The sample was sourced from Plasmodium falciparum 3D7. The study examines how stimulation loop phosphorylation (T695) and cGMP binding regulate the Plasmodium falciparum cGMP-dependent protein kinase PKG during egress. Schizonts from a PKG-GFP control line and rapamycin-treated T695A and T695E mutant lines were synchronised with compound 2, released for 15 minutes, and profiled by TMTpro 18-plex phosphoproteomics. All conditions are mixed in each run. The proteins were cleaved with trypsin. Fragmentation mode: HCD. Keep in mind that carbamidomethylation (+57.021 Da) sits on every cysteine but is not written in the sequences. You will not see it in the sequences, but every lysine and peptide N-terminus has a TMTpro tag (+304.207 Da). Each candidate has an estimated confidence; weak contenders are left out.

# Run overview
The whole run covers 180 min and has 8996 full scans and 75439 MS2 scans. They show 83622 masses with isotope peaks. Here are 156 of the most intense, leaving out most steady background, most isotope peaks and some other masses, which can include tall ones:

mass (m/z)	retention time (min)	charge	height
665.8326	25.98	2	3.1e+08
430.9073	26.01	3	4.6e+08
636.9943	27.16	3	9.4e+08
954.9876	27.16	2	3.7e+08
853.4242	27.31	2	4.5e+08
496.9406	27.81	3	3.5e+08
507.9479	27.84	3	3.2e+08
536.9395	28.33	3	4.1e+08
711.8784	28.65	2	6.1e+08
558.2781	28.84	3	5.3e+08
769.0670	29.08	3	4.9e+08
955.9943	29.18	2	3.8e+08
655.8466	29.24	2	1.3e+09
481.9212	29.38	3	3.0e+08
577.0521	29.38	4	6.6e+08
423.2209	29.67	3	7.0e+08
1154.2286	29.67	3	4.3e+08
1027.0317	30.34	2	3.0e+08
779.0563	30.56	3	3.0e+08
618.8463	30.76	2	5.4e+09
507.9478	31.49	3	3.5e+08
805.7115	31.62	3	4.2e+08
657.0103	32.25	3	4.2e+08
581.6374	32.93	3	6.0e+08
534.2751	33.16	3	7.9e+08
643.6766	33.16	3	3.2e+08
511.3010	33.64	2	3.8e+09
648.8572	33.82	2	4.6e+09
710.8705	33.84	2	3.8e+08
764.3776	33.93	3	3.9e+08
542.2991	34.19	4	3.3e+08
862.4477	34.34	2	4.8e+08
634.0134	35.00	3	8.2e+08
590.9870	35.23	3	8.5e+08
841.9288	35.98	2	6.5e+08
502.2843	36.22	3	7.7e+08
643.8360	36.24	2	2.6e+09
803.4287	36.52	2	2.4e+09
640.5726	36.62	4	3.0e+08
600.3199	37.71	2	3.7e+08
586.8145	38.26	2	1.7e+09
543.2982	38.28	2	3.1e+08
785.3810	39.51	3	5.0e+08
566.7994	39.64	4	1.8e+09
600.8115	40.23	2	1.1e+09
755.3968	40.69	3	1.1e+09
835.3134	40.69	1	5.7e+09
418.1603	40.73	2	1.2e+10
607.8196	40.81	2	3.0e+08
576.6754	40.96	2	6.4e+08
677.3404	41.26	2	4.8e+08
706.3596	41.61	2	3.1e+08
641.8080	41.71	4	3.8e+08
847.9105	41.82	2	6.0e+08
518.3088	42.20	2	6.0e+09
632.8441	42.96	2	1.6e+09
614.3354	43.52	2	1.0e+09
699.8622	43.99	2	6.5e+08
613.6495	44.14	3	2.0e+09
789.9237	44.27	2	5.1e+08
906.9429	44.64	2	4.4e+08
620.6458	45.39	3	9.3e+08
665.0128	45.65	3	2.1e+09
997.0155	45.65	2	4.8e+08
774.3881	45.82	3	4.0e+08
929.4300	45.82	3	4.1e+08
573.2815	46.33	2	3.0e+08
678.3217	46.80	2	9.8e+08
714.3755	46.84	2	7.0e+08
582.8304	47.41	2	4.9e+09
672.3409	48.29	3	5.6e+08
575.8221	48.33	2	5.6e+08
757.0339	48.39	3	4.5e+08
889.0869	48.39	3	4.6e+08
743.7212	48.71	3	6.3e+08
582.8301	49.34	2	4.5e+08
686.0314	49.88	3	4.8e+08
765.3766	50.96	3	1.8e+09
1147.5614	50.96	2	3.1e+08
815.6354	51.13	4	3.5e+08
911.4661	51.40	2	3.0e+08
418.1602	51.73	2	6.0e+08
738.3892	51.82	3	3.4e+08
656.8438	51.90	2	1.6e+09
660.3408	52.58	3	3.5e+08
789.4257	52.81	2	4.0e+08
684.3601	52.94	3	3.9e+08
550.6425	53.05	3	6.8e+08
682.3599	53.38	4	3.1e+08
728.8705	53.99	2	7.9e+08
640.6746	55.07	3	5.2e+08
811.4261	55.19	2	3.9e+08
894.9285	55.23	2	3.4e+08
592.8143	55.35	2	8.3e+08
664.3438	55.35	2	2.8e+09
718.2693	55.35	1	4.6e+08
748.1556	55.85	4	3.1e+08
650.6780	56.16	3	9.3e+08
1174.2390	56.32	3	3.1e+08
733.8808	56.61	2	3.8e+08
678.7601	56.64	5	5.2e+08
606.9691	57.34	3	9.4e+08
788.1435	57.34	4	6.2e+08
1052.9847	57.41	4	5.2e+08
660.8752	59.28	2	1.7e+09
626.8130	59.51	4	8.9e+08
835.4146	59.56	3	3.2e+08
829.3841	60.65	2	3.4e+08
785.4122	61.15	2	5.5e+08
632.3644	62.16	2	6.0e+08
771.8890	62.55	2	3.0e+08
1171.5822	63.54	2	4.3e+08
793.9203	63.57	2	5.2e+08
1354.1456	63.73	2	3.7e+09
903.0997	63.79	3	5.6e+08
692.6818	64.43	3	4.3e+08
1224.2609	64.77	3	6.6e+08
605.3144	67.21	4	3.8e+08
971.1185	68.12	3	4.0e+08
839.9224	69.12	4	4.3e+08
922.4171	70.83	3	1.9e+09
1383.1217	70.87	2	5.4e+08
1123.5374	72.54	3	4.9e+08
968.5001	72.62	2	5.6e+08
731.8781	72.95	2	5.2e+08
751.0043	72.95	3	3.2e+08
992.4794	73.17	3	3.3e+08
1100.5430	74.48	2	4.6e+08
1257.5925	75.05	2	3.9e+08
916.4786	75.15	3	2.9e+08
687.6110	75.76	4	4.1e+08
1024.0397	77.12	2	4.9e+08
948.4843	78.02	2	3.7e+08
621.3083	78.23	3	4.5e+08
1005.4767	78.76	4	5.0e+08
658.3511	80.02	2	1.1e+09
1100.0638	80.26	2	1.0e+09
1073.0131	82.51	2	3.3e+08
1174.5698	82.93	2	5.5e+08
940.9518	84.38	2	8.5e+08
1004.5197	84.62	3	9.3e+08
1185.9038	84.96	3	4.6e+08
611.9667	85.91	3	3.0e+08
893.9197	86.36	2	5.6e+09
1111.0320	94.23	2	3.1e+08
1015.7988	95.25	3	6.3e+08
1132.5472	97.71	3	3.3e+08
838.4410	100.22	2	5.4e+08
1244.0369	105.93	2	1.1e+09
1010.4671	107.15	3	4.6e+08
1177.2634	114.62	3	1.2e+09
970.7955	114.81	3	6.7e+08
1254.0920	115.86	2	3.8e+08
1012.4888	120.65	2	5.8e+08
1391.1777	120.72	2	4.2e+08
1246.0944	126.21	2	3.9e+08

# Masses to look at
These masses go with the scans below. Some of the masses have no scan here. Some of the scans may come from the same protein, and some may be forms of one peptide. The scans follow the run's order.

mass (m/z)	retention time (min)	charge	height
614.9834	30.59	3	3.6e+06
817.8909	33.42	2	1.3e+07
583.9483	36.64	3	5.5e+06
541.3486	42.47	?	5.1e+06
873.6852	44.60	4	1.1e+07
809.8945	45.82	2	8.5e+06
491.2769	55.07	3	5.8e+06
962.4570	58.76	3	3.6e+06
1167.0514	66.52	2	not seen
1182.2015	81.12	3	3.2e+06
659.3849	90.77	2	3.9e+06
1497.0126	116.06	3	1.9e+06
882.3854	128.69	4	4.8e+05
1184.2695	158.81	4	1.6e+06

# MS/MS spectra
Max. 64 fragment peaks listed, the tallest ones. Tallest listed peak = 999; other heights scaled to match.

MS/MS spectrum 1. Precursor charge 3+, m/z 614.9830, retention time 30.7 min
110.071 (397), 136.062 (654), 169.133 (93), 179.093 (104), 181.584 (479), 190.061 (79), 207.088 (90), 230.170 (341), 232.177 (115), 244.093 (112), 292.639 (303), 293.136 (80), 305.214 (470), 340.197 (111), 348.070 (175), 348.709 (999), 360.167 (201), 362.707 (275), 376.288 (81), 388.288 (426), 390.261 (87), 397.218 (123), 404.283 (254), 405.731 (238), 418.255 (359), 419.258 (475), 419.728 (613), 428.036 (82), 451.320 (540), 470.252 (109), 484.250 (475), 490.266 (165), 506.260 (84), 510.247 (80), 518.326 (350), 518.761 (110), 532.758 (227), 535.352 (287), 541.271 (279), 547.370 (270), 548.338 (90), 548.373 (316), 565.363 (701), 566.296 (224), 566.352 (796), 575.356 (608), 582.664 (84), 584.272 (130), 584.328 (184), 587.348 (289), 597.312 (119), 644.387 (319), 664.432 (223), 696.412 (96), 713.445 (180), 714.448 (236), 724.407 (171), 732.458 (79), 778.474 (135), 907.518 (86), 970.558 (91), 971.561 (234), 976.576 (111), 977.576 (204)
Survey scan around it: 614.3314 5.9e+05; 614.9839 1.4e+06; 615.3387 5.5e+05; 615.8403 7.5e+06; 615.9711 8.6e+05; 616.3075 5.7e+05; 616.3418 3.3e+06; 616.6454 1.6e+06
Leading candidate: VNS(ph)HNENVNK, 99%
Source protein: Uncharacterized protein (PF3D7_0611800, C6KSW2)
Assigned peaks: {"immonium H": 110.07, "whole tag": 305.21, "b4-H3PO4(2+)": 362.71, "a1": 376.29, "b1": 404.28, "b5-H3PO4(2+)": 419.73, "y1": 451.32, "b6-H3PO4(2+)": 484.25, "b2": 518.33, "b7-H3PO4(2+)": 541.27, "y2-NH3": 548.34, "y2": 565.36, "b3-H3PO4": 587.35, "y3": 664.43, "b4-H3PO4": 724.41, "y4": 778.47, "y5": 907.52}

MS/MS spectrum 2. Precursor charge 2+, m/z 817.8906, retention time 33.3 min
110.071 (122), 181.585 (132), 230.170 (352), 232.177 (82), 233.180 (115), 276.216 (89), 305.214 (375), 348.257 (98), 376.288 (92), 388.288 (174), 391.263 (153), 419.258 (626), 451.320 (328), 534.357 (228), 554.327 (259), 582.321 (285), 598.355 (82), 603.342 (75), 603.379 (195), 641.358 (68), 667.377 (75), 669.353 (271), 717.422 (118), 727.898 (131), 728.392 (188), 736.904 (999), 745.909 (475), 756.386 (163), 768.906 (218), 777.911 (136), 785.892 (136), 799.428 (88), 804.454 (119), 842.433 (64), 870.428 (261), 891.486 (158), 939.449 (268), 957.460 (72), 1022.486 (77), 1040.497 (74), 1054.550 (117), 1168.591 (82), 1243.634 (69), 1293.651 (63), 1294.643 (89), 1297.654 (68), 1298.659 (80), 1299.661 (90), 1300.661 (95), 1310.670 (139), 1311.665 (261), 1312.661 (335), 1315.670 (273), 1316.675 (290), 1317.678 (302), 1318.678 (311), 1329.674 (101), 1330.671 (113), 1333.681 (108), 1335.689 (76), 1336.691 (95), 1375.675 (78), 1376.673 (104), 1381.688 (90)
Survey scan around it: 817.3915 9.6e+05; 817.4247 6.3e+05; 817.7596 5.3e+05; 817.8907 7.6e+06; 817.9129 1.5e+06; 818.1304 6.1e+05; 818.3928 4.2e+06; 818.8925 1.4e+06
Leading candidate: NYSSNS(ph)M(ox)K, 95%
Source protein: Uncharacterized protein (PF3D7_1243400, Q8I4Z6)
Assigned peaks: {"whole tag": 305.21, "a1": 391.26, "b1": 419.26, "y1": 451.32, "y2-CH4SO": 534.36, "a2": 554.33, "b2": 582.32, "y2": 598.36, "a3": 641.36, "y3-H3PO4": 667.38, "b3": 669.35, "a4": 728.39, "b4": 756.39, "p-H3PO4(2+)": 768.91, "p-CH4SO(2+)": 785.89, "a5": 842.43, "b5": 870.43, "b6-H3PO4": 939.45}

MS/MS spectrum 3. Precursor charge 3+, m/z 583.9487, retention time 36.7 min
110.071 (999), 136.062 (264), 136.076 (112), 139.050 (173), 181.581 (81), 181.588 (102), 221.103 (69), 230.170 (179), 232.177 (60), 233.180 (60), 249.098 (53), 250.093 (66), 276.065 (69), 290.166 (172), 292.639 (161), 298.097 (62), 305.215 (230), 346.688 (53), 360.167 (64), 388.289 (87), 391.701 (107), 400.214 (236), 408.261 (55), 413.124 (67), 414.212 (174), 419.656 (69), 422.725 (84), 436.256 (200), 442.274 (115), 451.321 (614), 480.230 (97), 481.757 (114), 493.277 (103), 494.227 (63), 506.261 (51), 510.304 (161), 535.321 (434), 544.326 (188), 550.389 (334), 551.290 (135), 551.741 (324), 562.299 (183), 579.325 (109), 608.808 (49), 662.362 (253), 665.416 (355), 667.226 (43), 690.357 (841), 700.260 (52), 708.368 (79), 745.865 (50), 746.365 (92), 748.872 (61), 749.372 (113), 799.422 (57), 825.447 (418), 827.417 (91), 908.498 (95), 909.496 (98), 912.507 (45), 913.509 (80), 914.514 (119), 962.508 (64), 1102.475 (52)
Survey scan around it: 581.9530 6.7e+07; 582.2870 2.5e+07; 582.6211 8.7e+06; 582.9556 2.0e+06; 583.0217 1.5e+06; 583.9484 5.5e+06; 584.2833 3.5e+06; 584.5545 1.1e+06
Leading candidate: MGS(ph)QHCDVK, 99%
Source protein: Uncharacterized protein (PF3D7_0802400, Q8IAM4)
Assigned peaks: {"immonium H": 110.07, "CD internal": 276.07, "HC internal": 298.10, "whole tag": 305.22, "a1": 408.26, "HCD internal": 413.12, "b5-H3PO4(2+)": 414.21, "b1": 436.26, "y1": 451.32, "y5(2+)": 481.76, "b2": 493.28, "b6-H3PO4(2+)": 494.23, "y2": 550.39, "p-H3PO4(3+)": 551.29, "b7-H3PO4(2+)": 551.74, "b3-H3PO4": 562.30, "y8-H3PO4(2+)": 608.81, "y3": 665.42, "b4-H3PO4": 690.36, "y4": 825.45, "b5-H3PO4": 827.42, "y5": 962.51, "b7-H3PO4": 1102.48}

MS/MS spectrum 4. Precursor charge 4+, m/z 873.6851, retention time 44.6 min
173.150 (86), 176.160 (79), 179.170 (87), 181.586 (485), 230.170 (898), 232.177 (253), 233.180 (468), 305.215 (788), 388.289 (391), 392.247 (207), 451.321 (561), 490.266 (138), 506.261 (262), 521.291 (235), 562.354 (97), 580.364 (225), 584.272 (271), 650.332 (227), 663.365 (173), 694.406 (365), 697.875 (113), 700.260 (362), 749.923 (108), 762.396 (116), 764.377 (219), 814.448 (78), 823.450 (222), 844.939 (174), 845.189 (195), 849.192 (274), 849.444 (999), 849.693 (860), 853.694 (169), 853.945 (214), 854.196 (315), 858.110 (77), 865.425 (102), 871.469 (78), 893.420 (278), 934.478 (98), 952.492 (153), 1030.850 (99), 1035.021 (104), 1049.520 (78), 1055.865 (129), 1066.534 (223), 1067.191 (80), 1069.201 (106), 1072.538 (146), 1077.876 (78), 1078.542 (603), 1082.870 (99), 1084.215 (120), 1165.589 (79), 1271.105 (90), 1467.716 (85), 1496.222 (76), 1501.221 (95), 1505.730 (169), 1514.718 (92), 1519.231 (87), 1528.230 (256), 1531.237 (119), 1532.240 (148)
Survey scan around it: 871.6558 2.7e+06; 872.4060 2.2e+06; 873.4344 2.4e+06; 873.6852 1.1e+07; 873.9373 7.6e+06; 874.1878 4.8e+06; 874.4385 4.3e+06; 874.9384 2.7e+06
Leading candidate: SEENEKS(ph)EENEKNEENEK, 99%
Source protein: RNA-binding protein 25, putative (PF3D7_0610200, C6KSU9)
Assigned peaks: {"whole tag": 305.22, "b1": 392.25, "y1": 451.32, "b2": 521.29, "y2-H2O": 562.35, "y2": 580.36, "b3": 650.33, "b6(2+)": 663.37, "y3": 694.41, "b7-H3PO4(2+)": 697.88, "y7(2+)": 749.92, "b8-H3PO4(2+)": 762.40, "b4": 764.38, "y8(2+)": 814.45, "y4": 823.45, "p-H3PO4(4+)": 849.19, "p-H3PO4(4+) 13C": 849.44, "p-H3PO4(4+) 13C2": 849.69, "a5": 865.43, "y9(2+)": 871.47, "b5": 893.42, "y5-H2O": 934.48, "y5": 952.49, "y12-H3PO4(2+)": 1035.02, "y6": 1066.53}

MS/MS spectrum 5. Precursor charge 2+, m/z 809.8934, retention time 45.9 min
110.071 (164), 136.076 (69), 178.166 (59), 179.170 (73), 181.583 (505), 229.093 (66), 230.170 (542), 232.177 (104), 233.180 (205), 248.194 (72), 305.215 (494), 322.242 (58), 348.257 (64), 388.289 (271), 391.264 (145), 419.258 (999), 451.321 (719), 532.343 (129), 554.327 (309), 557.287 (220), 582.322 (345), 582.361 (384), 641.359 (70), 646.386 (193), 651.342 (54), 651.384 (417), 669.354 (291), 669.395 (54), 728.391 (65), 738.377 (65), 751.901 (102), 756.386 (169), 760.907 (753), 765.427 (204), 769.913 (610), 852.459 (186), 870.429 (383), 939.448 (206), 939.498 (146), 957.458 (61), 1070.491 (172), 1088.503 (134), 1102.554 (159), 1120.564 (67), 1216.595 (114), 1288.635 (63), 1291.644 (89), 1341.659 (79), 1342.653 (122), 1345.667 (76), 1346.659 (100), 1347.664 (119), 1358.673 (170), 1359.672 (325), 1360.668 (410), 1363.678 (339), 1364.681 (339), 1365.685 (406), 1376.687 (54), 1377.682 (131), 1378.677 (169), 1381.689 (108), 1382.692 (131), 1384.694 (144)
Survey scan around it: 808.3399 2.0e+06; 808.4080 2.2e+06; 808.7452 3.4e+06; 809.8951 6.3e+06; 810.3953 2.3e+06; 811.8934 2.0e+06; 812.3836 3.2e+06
Against scan 2, the neutral mass is about 15.99 Da lighter. Recurring here: scan 2's b1, b2, b3, b4, b5 and y1. Moved by the same mass: scan 2's y2 to 582.36.
Leading candidate: NYSSNS(ph)MK, 99%
Source protein: Uncharacterized protein (PF3D7_1243400, Q8I4Z6)
Assigned peaks: {"immonium Y": 136.08, "whole tag": 305.22, "a1": 391.26, "b1": 419.26, "y1": 451.32, "a2": 554.33, "b2": 582.32, "y2": 582.36, "a3": 641.36, "b3-H2O": 651.34, "y3-H3PO4": 651.38, "b3": 669.35, "a4": 728.39, "b4-H2O": 738.38, "b4": 756.39, "p-H3PO4(2+)": 760.91, "y4-H3PO4": 765.43, "y5-H3PO4": 852.46, "b5": 870.43, "b6-H3PO4": 939.45, "y6-H3PO4": 939.50, "b7-H3PO4": 1070.49, "y7-H3PO4": 1102.55}

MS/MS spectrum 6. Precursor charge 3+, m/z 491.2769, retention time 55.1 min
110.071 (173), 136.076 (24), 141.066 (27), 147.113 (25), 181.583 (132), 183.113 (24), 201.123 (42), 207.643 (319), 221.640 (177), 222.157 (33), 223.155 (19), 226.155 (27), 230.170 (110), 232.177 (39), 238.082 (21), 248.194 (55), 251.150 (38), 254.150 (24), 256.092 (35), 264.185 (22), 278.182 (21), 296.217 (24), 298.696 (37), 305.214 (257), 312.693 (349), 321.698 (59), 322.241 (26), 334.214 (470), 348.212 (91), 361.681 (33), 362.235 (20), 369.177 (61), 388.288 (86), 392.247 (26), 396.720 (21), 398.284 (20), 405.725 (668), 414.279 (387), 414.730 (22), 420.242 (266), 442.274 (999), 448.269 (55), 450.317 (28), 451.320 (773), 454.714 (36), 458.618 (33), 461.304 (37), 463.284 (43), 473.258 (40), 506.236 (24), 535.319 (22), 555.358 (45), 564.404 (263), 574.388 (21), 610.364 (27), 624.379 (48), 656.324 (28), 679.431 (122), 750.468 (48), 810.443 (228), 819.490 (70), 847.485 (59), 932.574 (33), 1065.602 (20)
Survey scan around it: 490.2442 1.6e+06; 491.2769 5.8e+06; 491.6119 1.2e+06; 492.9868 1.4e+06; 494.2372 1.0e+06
Leading candidate: HIS(ph)ADIK, 99%
Source protein: Uncharacterized protein (PF3D7_0611800, C6KSW2)
Assigned peaks: {"immonium H": 110.07, "b1(2+)": 221.64, "b2(2+)": 278.18, "whole tag": 305.21, "b3-H3PO4(2+)": 312.69, "b4-H3PO4(2+)": 348.21, "b3(2+)": 361.68, "b5-H3PO4(2+)": 405.73, "a1": 414.28, "b1": 442.27, "y1": 451.32, "b5(2+)": 454.71, "p-H3PO4(3+)": 458.62, "b2": 555.36, "y2": 564.40, "b3-H3PO4": 624.38, "y3": 679.43, "y4": 750.47, "b5-H3PO4": 810.44, "y5-H3PO4": 819.49, "y6-H3PO4": 932.57}

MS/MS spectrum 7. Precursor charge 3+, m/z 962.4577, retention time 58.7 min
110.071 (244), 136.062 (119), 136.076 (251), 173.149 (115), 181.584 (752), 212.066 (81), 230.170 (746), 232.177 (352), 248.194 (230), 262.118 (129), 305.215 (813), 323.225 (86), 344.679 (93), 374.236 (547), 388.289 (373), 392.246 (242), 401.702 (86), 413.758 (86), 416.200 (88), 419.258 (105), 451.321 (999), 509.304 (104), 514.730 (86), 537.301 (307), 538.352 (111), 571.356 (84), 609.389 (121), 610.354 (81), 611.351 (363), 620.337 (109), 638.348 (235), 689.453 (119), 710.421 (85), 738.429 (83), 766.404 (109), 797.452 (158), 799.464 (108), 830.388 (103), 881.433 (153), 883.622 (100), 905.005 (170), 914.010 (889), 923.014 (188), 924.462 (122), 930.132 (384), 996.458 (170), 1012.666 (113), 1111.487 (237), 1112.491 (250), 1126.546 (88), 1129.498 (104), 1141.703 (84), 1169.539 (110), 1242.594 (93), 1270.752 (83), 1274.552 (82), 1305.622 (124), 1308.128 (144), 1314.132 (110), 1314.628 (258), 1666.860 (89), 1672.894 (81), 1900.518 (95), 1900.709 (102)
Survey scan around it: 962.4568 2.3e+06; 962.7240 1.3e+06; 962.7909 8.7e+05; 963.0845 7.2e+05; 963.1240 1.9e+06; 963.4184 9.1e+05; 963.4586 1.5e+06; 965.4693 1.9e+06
Leading candidate: SYT(ph)QDDDYNEEEEKK, 65%; or S(ph)YTQDDDYNEEEEKK, 35%
The fragments leave the site open.
Source protein: RNA-binding protein 25, putative (PF3D7_0610200, C6KSU9)
Assigned peaks (first sequence): {"immonium Y": 136.08, "whole tag": 305.22, "b1": 392.25, "y1": 451.32, "b2-H2O": 537.30, "y4(2+)": 571.36, "b3-H3PO4": 638.35, "b4-H3PO4": 766.40, "b5-H3PO4": 881.43, "y2": 883.62, "b6-H3PO4": 996.46, "y3": 1012.67, "b7-H3PO4": 1111.49, "b7-H3PO4 13C": 1112.49, "y4": 1141.70, "y5": 1270.75, "b8-H3PO4": 1274.55}

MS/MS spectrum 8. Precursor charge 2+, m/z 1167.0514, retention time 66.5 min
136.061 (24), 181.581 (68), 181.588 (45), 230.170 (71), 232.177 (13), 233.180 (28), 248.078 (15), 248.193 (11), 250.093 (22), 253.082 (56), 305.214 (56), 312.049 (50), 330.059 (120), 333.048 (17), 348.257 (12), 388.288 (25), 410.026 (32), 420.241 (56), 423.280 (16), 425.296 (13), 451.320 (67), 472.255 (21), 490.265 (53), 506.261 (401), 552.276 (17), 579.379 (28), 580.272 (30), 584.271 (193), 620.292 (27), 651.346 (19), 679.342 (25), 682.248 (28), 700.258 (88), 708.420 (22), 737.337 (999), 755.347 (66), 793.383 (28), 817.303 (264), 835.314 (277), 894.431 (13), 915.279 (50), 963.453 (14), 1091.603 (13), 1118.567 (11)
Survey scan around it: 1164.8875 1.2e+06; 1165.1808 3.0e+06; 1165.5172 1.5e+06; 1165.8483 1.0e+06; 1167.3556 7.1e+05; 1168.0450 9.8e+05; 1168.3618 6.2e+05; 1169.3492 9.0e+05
Leading candidate: DCVNTSYS(ph)SNIEQK, 35%; or DCVNTSYSS(ph)NIEQK, 30%; or DCVNTS(ph)YSSNIEQK, 20%; or DCVNTSY(ph)SSNIEQK, 5%
The fragments leave the site open.
Source protein: RNA-binding protein 25, putative (PF3D7_0610200, C6KSU9)
Assigned peaks (first sequence): {"whole tag": 305.21, "b1": 420.24, "y1": 451.32, "a2": 552.28, "y2": 579.38, "b2": 580.27, "a3": 651.35, "b3": 679.34, "y3": 708.42, "b4": 793.38, "b5": 894.43, "b6-H2O": 963.45, "y7-H3PO4": 1091.60}

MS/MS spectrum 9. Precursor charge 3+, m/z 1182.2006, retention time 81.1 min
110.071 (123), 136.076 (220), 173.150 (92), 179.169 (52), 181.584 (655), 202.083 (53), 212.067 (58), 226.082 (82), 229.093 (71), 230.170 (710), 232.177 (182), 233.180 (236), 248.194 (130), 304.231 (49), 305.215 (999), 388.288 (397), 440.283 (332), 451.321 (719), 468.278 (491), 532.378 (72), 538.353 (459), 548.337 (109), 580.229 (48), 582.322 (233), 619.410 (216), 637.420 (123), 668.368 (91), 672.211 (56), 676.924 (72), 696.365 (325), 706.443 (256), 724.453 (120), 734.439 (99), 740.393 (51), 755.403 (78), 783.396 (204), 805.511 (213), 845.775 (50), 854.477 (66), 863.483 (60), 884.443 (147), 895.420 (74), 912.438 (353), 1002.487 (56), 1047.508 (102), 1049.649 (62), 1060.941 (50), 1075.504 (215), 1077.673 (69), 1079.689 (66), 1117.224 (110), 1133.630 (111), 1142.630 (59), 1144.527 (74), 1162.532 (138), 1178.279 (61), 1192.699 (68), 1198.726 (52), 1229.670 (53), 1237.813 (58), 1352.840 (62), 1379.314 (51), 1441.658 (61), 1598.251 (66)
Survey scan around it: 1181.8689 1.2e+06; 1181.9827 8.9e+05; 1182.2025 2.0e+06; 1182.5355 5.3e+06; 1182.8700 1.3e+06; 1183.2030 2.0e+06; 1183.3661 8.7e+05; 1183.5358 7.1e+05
Leading candidate: YNNSEYSYNS(ph)DEEDDKVS(ph)VSK, 75%; or YNNSEYSY(ph)NSDEEDDKVS(ph)VSK, 15%
The fragments leave the site open.
Source protein: RNA-binding protein 25, putative (PF3D7_0610200, C6KSU9)
Assigned peaks (first sequence): {"immonium Y": 136.08, "NS internal": 202.08, "NN internal": 229.09, "whole tag": 305.22, "a1": 440.28, "y1": 451.32, "b1": 468.28, "KV internal": 532.38, "y2": 538.35, "DK internal": 548.34, "b2": 582.32, "y3-H2O": 619.41, "y3": 637.42, "a3": 668.37, "y7-H3PO4(2+)": 676.92, "b3": 696.37, "y4-H3PO4": 706.44, "y8-H3PO4(2+)": 734.44, "a4": 755.40, "b4": 783.40, "y5-H3PO4": 805.51, "y10-H3PO4(2+)": 863.48, "a5": 884.44, "b5-NH3": 895.42, "b5": 912.44, "a6": 1047.51, "b6": 1075.50, "b7-H2O": 1144.53, "b7": 1162.53, "y6-H3PO4": 1237.81, "y7-H3PO4": 1352.84}

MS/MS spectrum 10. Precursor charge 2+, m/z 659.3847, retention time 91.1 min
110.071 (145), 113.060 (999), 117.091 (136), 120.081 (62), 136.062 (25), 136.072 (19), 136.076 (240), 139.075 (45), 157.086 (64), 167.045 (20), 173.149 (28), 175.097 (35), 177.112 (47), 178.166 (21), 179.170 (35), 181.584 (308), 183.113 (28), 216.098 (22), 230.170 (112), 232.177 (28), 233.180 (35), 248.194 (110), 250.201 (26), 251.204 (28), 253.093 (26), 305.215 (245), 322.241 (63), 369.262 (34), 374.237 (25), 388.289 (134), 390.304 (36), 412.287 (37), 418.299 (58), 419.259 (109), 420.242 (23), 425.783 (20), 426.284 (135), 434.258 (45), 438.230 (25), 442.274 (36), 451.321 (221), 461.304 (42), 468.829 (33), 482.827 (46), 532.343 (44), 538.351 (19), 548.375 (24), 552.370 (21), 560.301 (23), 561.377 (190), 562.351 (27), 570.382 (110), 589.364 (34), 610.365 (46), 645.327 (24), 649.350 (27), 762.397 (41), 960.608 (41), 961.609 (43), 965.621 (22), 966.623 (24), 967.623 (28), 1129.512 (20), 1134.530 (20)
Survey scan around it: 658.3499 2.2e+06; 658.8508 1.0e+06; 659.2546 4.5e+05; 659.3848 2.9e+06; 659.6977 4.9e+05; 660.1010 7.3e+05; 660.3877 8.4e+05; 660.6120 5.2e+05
Leading candidate: no peptide assigned

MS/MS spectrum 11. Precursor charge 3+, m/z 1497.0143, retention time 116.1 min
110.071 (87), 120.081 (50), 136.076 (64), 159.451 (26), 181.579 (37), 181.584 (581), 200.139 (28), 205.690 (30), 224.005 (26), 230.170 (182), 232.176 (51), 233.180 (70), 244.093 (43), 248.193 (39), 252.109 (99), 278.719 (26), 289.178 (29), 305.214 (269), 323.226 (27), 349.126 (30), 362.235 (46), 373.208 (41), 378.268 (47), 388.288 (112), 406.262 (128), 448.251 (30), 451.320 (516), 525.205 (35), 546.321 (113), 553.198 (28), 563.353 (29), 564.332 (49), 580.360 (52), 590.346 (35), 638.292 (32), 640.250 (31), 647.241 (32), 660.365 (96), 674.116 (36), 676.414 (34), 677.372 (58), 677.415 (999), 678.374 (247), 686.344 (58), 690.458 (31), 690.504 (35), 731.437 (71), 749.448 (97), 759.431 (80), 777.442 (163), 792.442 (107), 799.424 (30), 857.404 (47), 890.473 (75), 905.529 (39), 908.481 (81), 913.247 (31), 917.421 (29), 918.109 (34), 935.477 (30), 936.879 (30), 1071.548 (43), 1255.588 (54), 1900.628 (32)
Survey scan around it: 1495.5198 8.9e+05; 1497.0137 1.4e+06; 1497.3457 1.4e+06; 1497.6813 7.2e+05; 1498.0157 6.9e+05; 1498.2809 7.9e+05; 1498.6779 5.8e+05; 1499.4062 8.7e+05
Leading candidate: TGTNVMYS(ph)N(deam)GQNLLGDTNHNEENFNGNFDIDPEK via the M+1 peak, 70%; or TGTNVMYS(ph)NGQNLLGDTNHNEENFN(deam)GNFDIDPEK via the M+1 peak, 5%; or none of these, 25%
Source protein: Protein transport protein SEC31 (PF3D7_0214100, O96221), if the peptide is right
Assigned peaks (first sequence): {"immonium H": 110.07, "immonium F": 120.08, "immonium Y": 136.08, "NE internal": 244.09, "NH internal": 252.11, "whole tag": 305.21, "a1": 378.27, "b1": 406.26, "y1": 451.32, "b3-H2O": 546.32, "b3": 564.33, "y2": 580.36, "b4-H2O": 660.37, "y3": 677.42, "b4": 678.37, "a5": 749.45, "b5-H2O": 759.43, "b5": 777.44, "y4": 792.44, "b6-H2O": 890.47, "y5": 905.53, "b6": 908.48, "b7": 1071.55, "b9-H3PO4": 1255.59}

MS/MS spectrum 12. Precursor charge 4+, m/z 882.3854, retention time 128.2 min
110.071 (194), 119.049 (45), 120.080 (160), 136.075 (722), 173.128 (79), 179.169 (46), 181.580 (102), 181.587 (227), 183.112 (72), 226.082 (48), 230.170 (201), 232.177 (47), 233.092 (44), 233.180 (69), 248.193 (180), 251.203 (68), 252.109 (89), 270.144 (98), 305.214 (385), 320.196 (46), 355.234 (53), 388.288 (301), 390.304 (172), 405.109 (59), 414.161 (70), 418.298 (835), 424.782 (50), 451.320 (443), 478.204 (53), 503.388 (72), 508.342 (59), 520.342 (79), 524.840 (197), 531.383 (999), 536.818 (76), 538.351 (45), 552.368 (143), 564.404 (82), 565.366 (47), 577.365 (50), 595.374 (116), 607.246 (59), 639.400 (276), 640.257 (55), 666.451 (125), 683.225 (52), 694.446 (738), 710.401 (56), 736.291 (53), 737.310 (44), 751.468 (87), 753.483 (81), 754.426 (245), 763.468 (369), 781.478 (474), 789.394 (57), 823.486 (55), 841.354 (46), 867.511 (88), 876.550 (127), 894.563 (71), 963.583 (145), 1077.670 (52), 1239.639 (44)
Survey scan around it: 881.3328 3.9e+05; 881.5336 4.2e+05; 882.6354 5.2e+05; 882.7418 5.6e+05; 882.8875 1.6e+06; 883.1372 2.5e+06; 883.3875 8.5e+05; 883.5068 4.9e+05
Leading candidate: unassigned

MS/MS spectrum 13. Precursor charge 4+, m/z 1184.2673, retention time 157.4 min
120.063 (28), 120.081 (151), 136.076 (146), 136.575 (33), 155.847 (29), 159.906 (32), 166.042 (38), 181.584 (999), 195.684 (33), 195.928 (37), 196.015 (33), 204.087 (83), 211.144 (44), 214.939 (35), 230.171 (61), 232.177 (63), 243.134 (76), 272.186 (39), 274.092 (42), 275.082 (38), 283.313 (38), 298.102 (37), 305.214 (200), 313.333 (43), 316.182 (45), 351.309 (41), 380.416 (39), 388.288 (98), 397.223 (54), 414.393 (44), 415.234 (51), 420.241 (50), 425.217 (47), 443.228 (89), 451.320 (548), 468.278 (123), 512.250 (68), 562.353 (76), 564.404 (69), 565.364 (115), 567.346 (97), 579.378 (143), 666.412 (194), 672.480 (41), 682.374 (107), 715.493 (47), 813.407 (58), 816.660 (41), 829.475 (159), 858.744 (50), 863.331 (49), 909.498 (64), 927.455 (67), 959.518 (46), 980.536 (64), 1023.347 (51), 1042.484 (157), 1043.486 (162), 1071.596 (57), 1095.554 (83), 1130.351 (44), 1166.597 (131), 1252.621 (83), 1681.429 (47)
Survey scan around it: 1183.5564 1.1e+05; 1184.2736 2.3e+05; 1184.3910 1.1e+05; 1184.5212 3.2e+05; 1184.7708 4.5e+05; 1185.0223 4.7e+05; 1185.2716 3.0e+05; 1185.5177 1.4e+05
Leading candidate: unassigned

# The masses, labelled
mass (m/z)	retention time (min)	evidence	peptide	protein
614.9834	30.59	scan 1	VNS(ph)HNENVNK	Uncharacterized protein (C6KSW2)
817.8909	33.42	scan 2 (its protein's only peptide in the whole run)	NYSSNS(ph)M(ox)K	Uncharacterized protein (Q8I4Z6) (rests on one peptide)
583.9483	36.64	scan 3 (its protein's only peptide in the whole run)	MGS(ph)QHCDVK	Uncharacterized protein (Q8IAM4) (rests on one peptide)
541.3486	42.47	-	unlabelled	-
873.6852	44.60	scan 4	SEENEKS(ph)EENEKNEENEK	RNA-binding protein 25, putative (C6KSU9)
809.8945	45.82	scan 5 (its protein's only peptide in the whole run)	NYSSNS(ph)MK	Uncharacterized protein (Q8I4Z6) (rests on one peptide)
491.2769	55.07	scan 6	HIS(ph)ADIK	Uncharacterized protein (C6KSW2)
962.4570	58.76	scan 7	SYT(ph)QDDDYNEEEEKK (site uncertain)	RNA-binding protein 25, putative (C6KSU9)
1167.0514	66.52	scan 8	DCVNTSYS(ph)SNIEQK (site uncertain)	RNA-binding protein 25, putative (C6KSU9)
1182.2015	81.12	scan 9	YNNSEYSYNS(ph)DEEDDKVS(ph)VSK (site uncertain)	RNA-binding protein 25, putative (C6KSU9)
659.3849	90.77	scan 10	unlabelled	-
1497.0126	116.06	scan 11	TGTNVMYS(ph)N(deam)GQNLLGDTNHNEENFNGNFDIDPEK via the M+1 peak (uncertain)	Protein transport protein SEC31 (O96221), if the peptide is right
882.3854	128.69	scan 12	unlabelled	-
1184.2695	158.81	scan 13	unlabelled	-

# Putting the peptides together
- Scans 1 and 6: 2 peptides of Uncharacterized protein (PF3D7_0611800, C6KSW2). These scans cover residues 2577-2586 and 2691-2697 of its 3248 residues.
- Scans 4, 7, 8 and 9: 4 peptides of RNA-binding protein 25, putative (PF3D7_0610200, C6KSU9). These scans cover residues 154-171, 386-399, 645-659 and 686-706 of its 960 residues.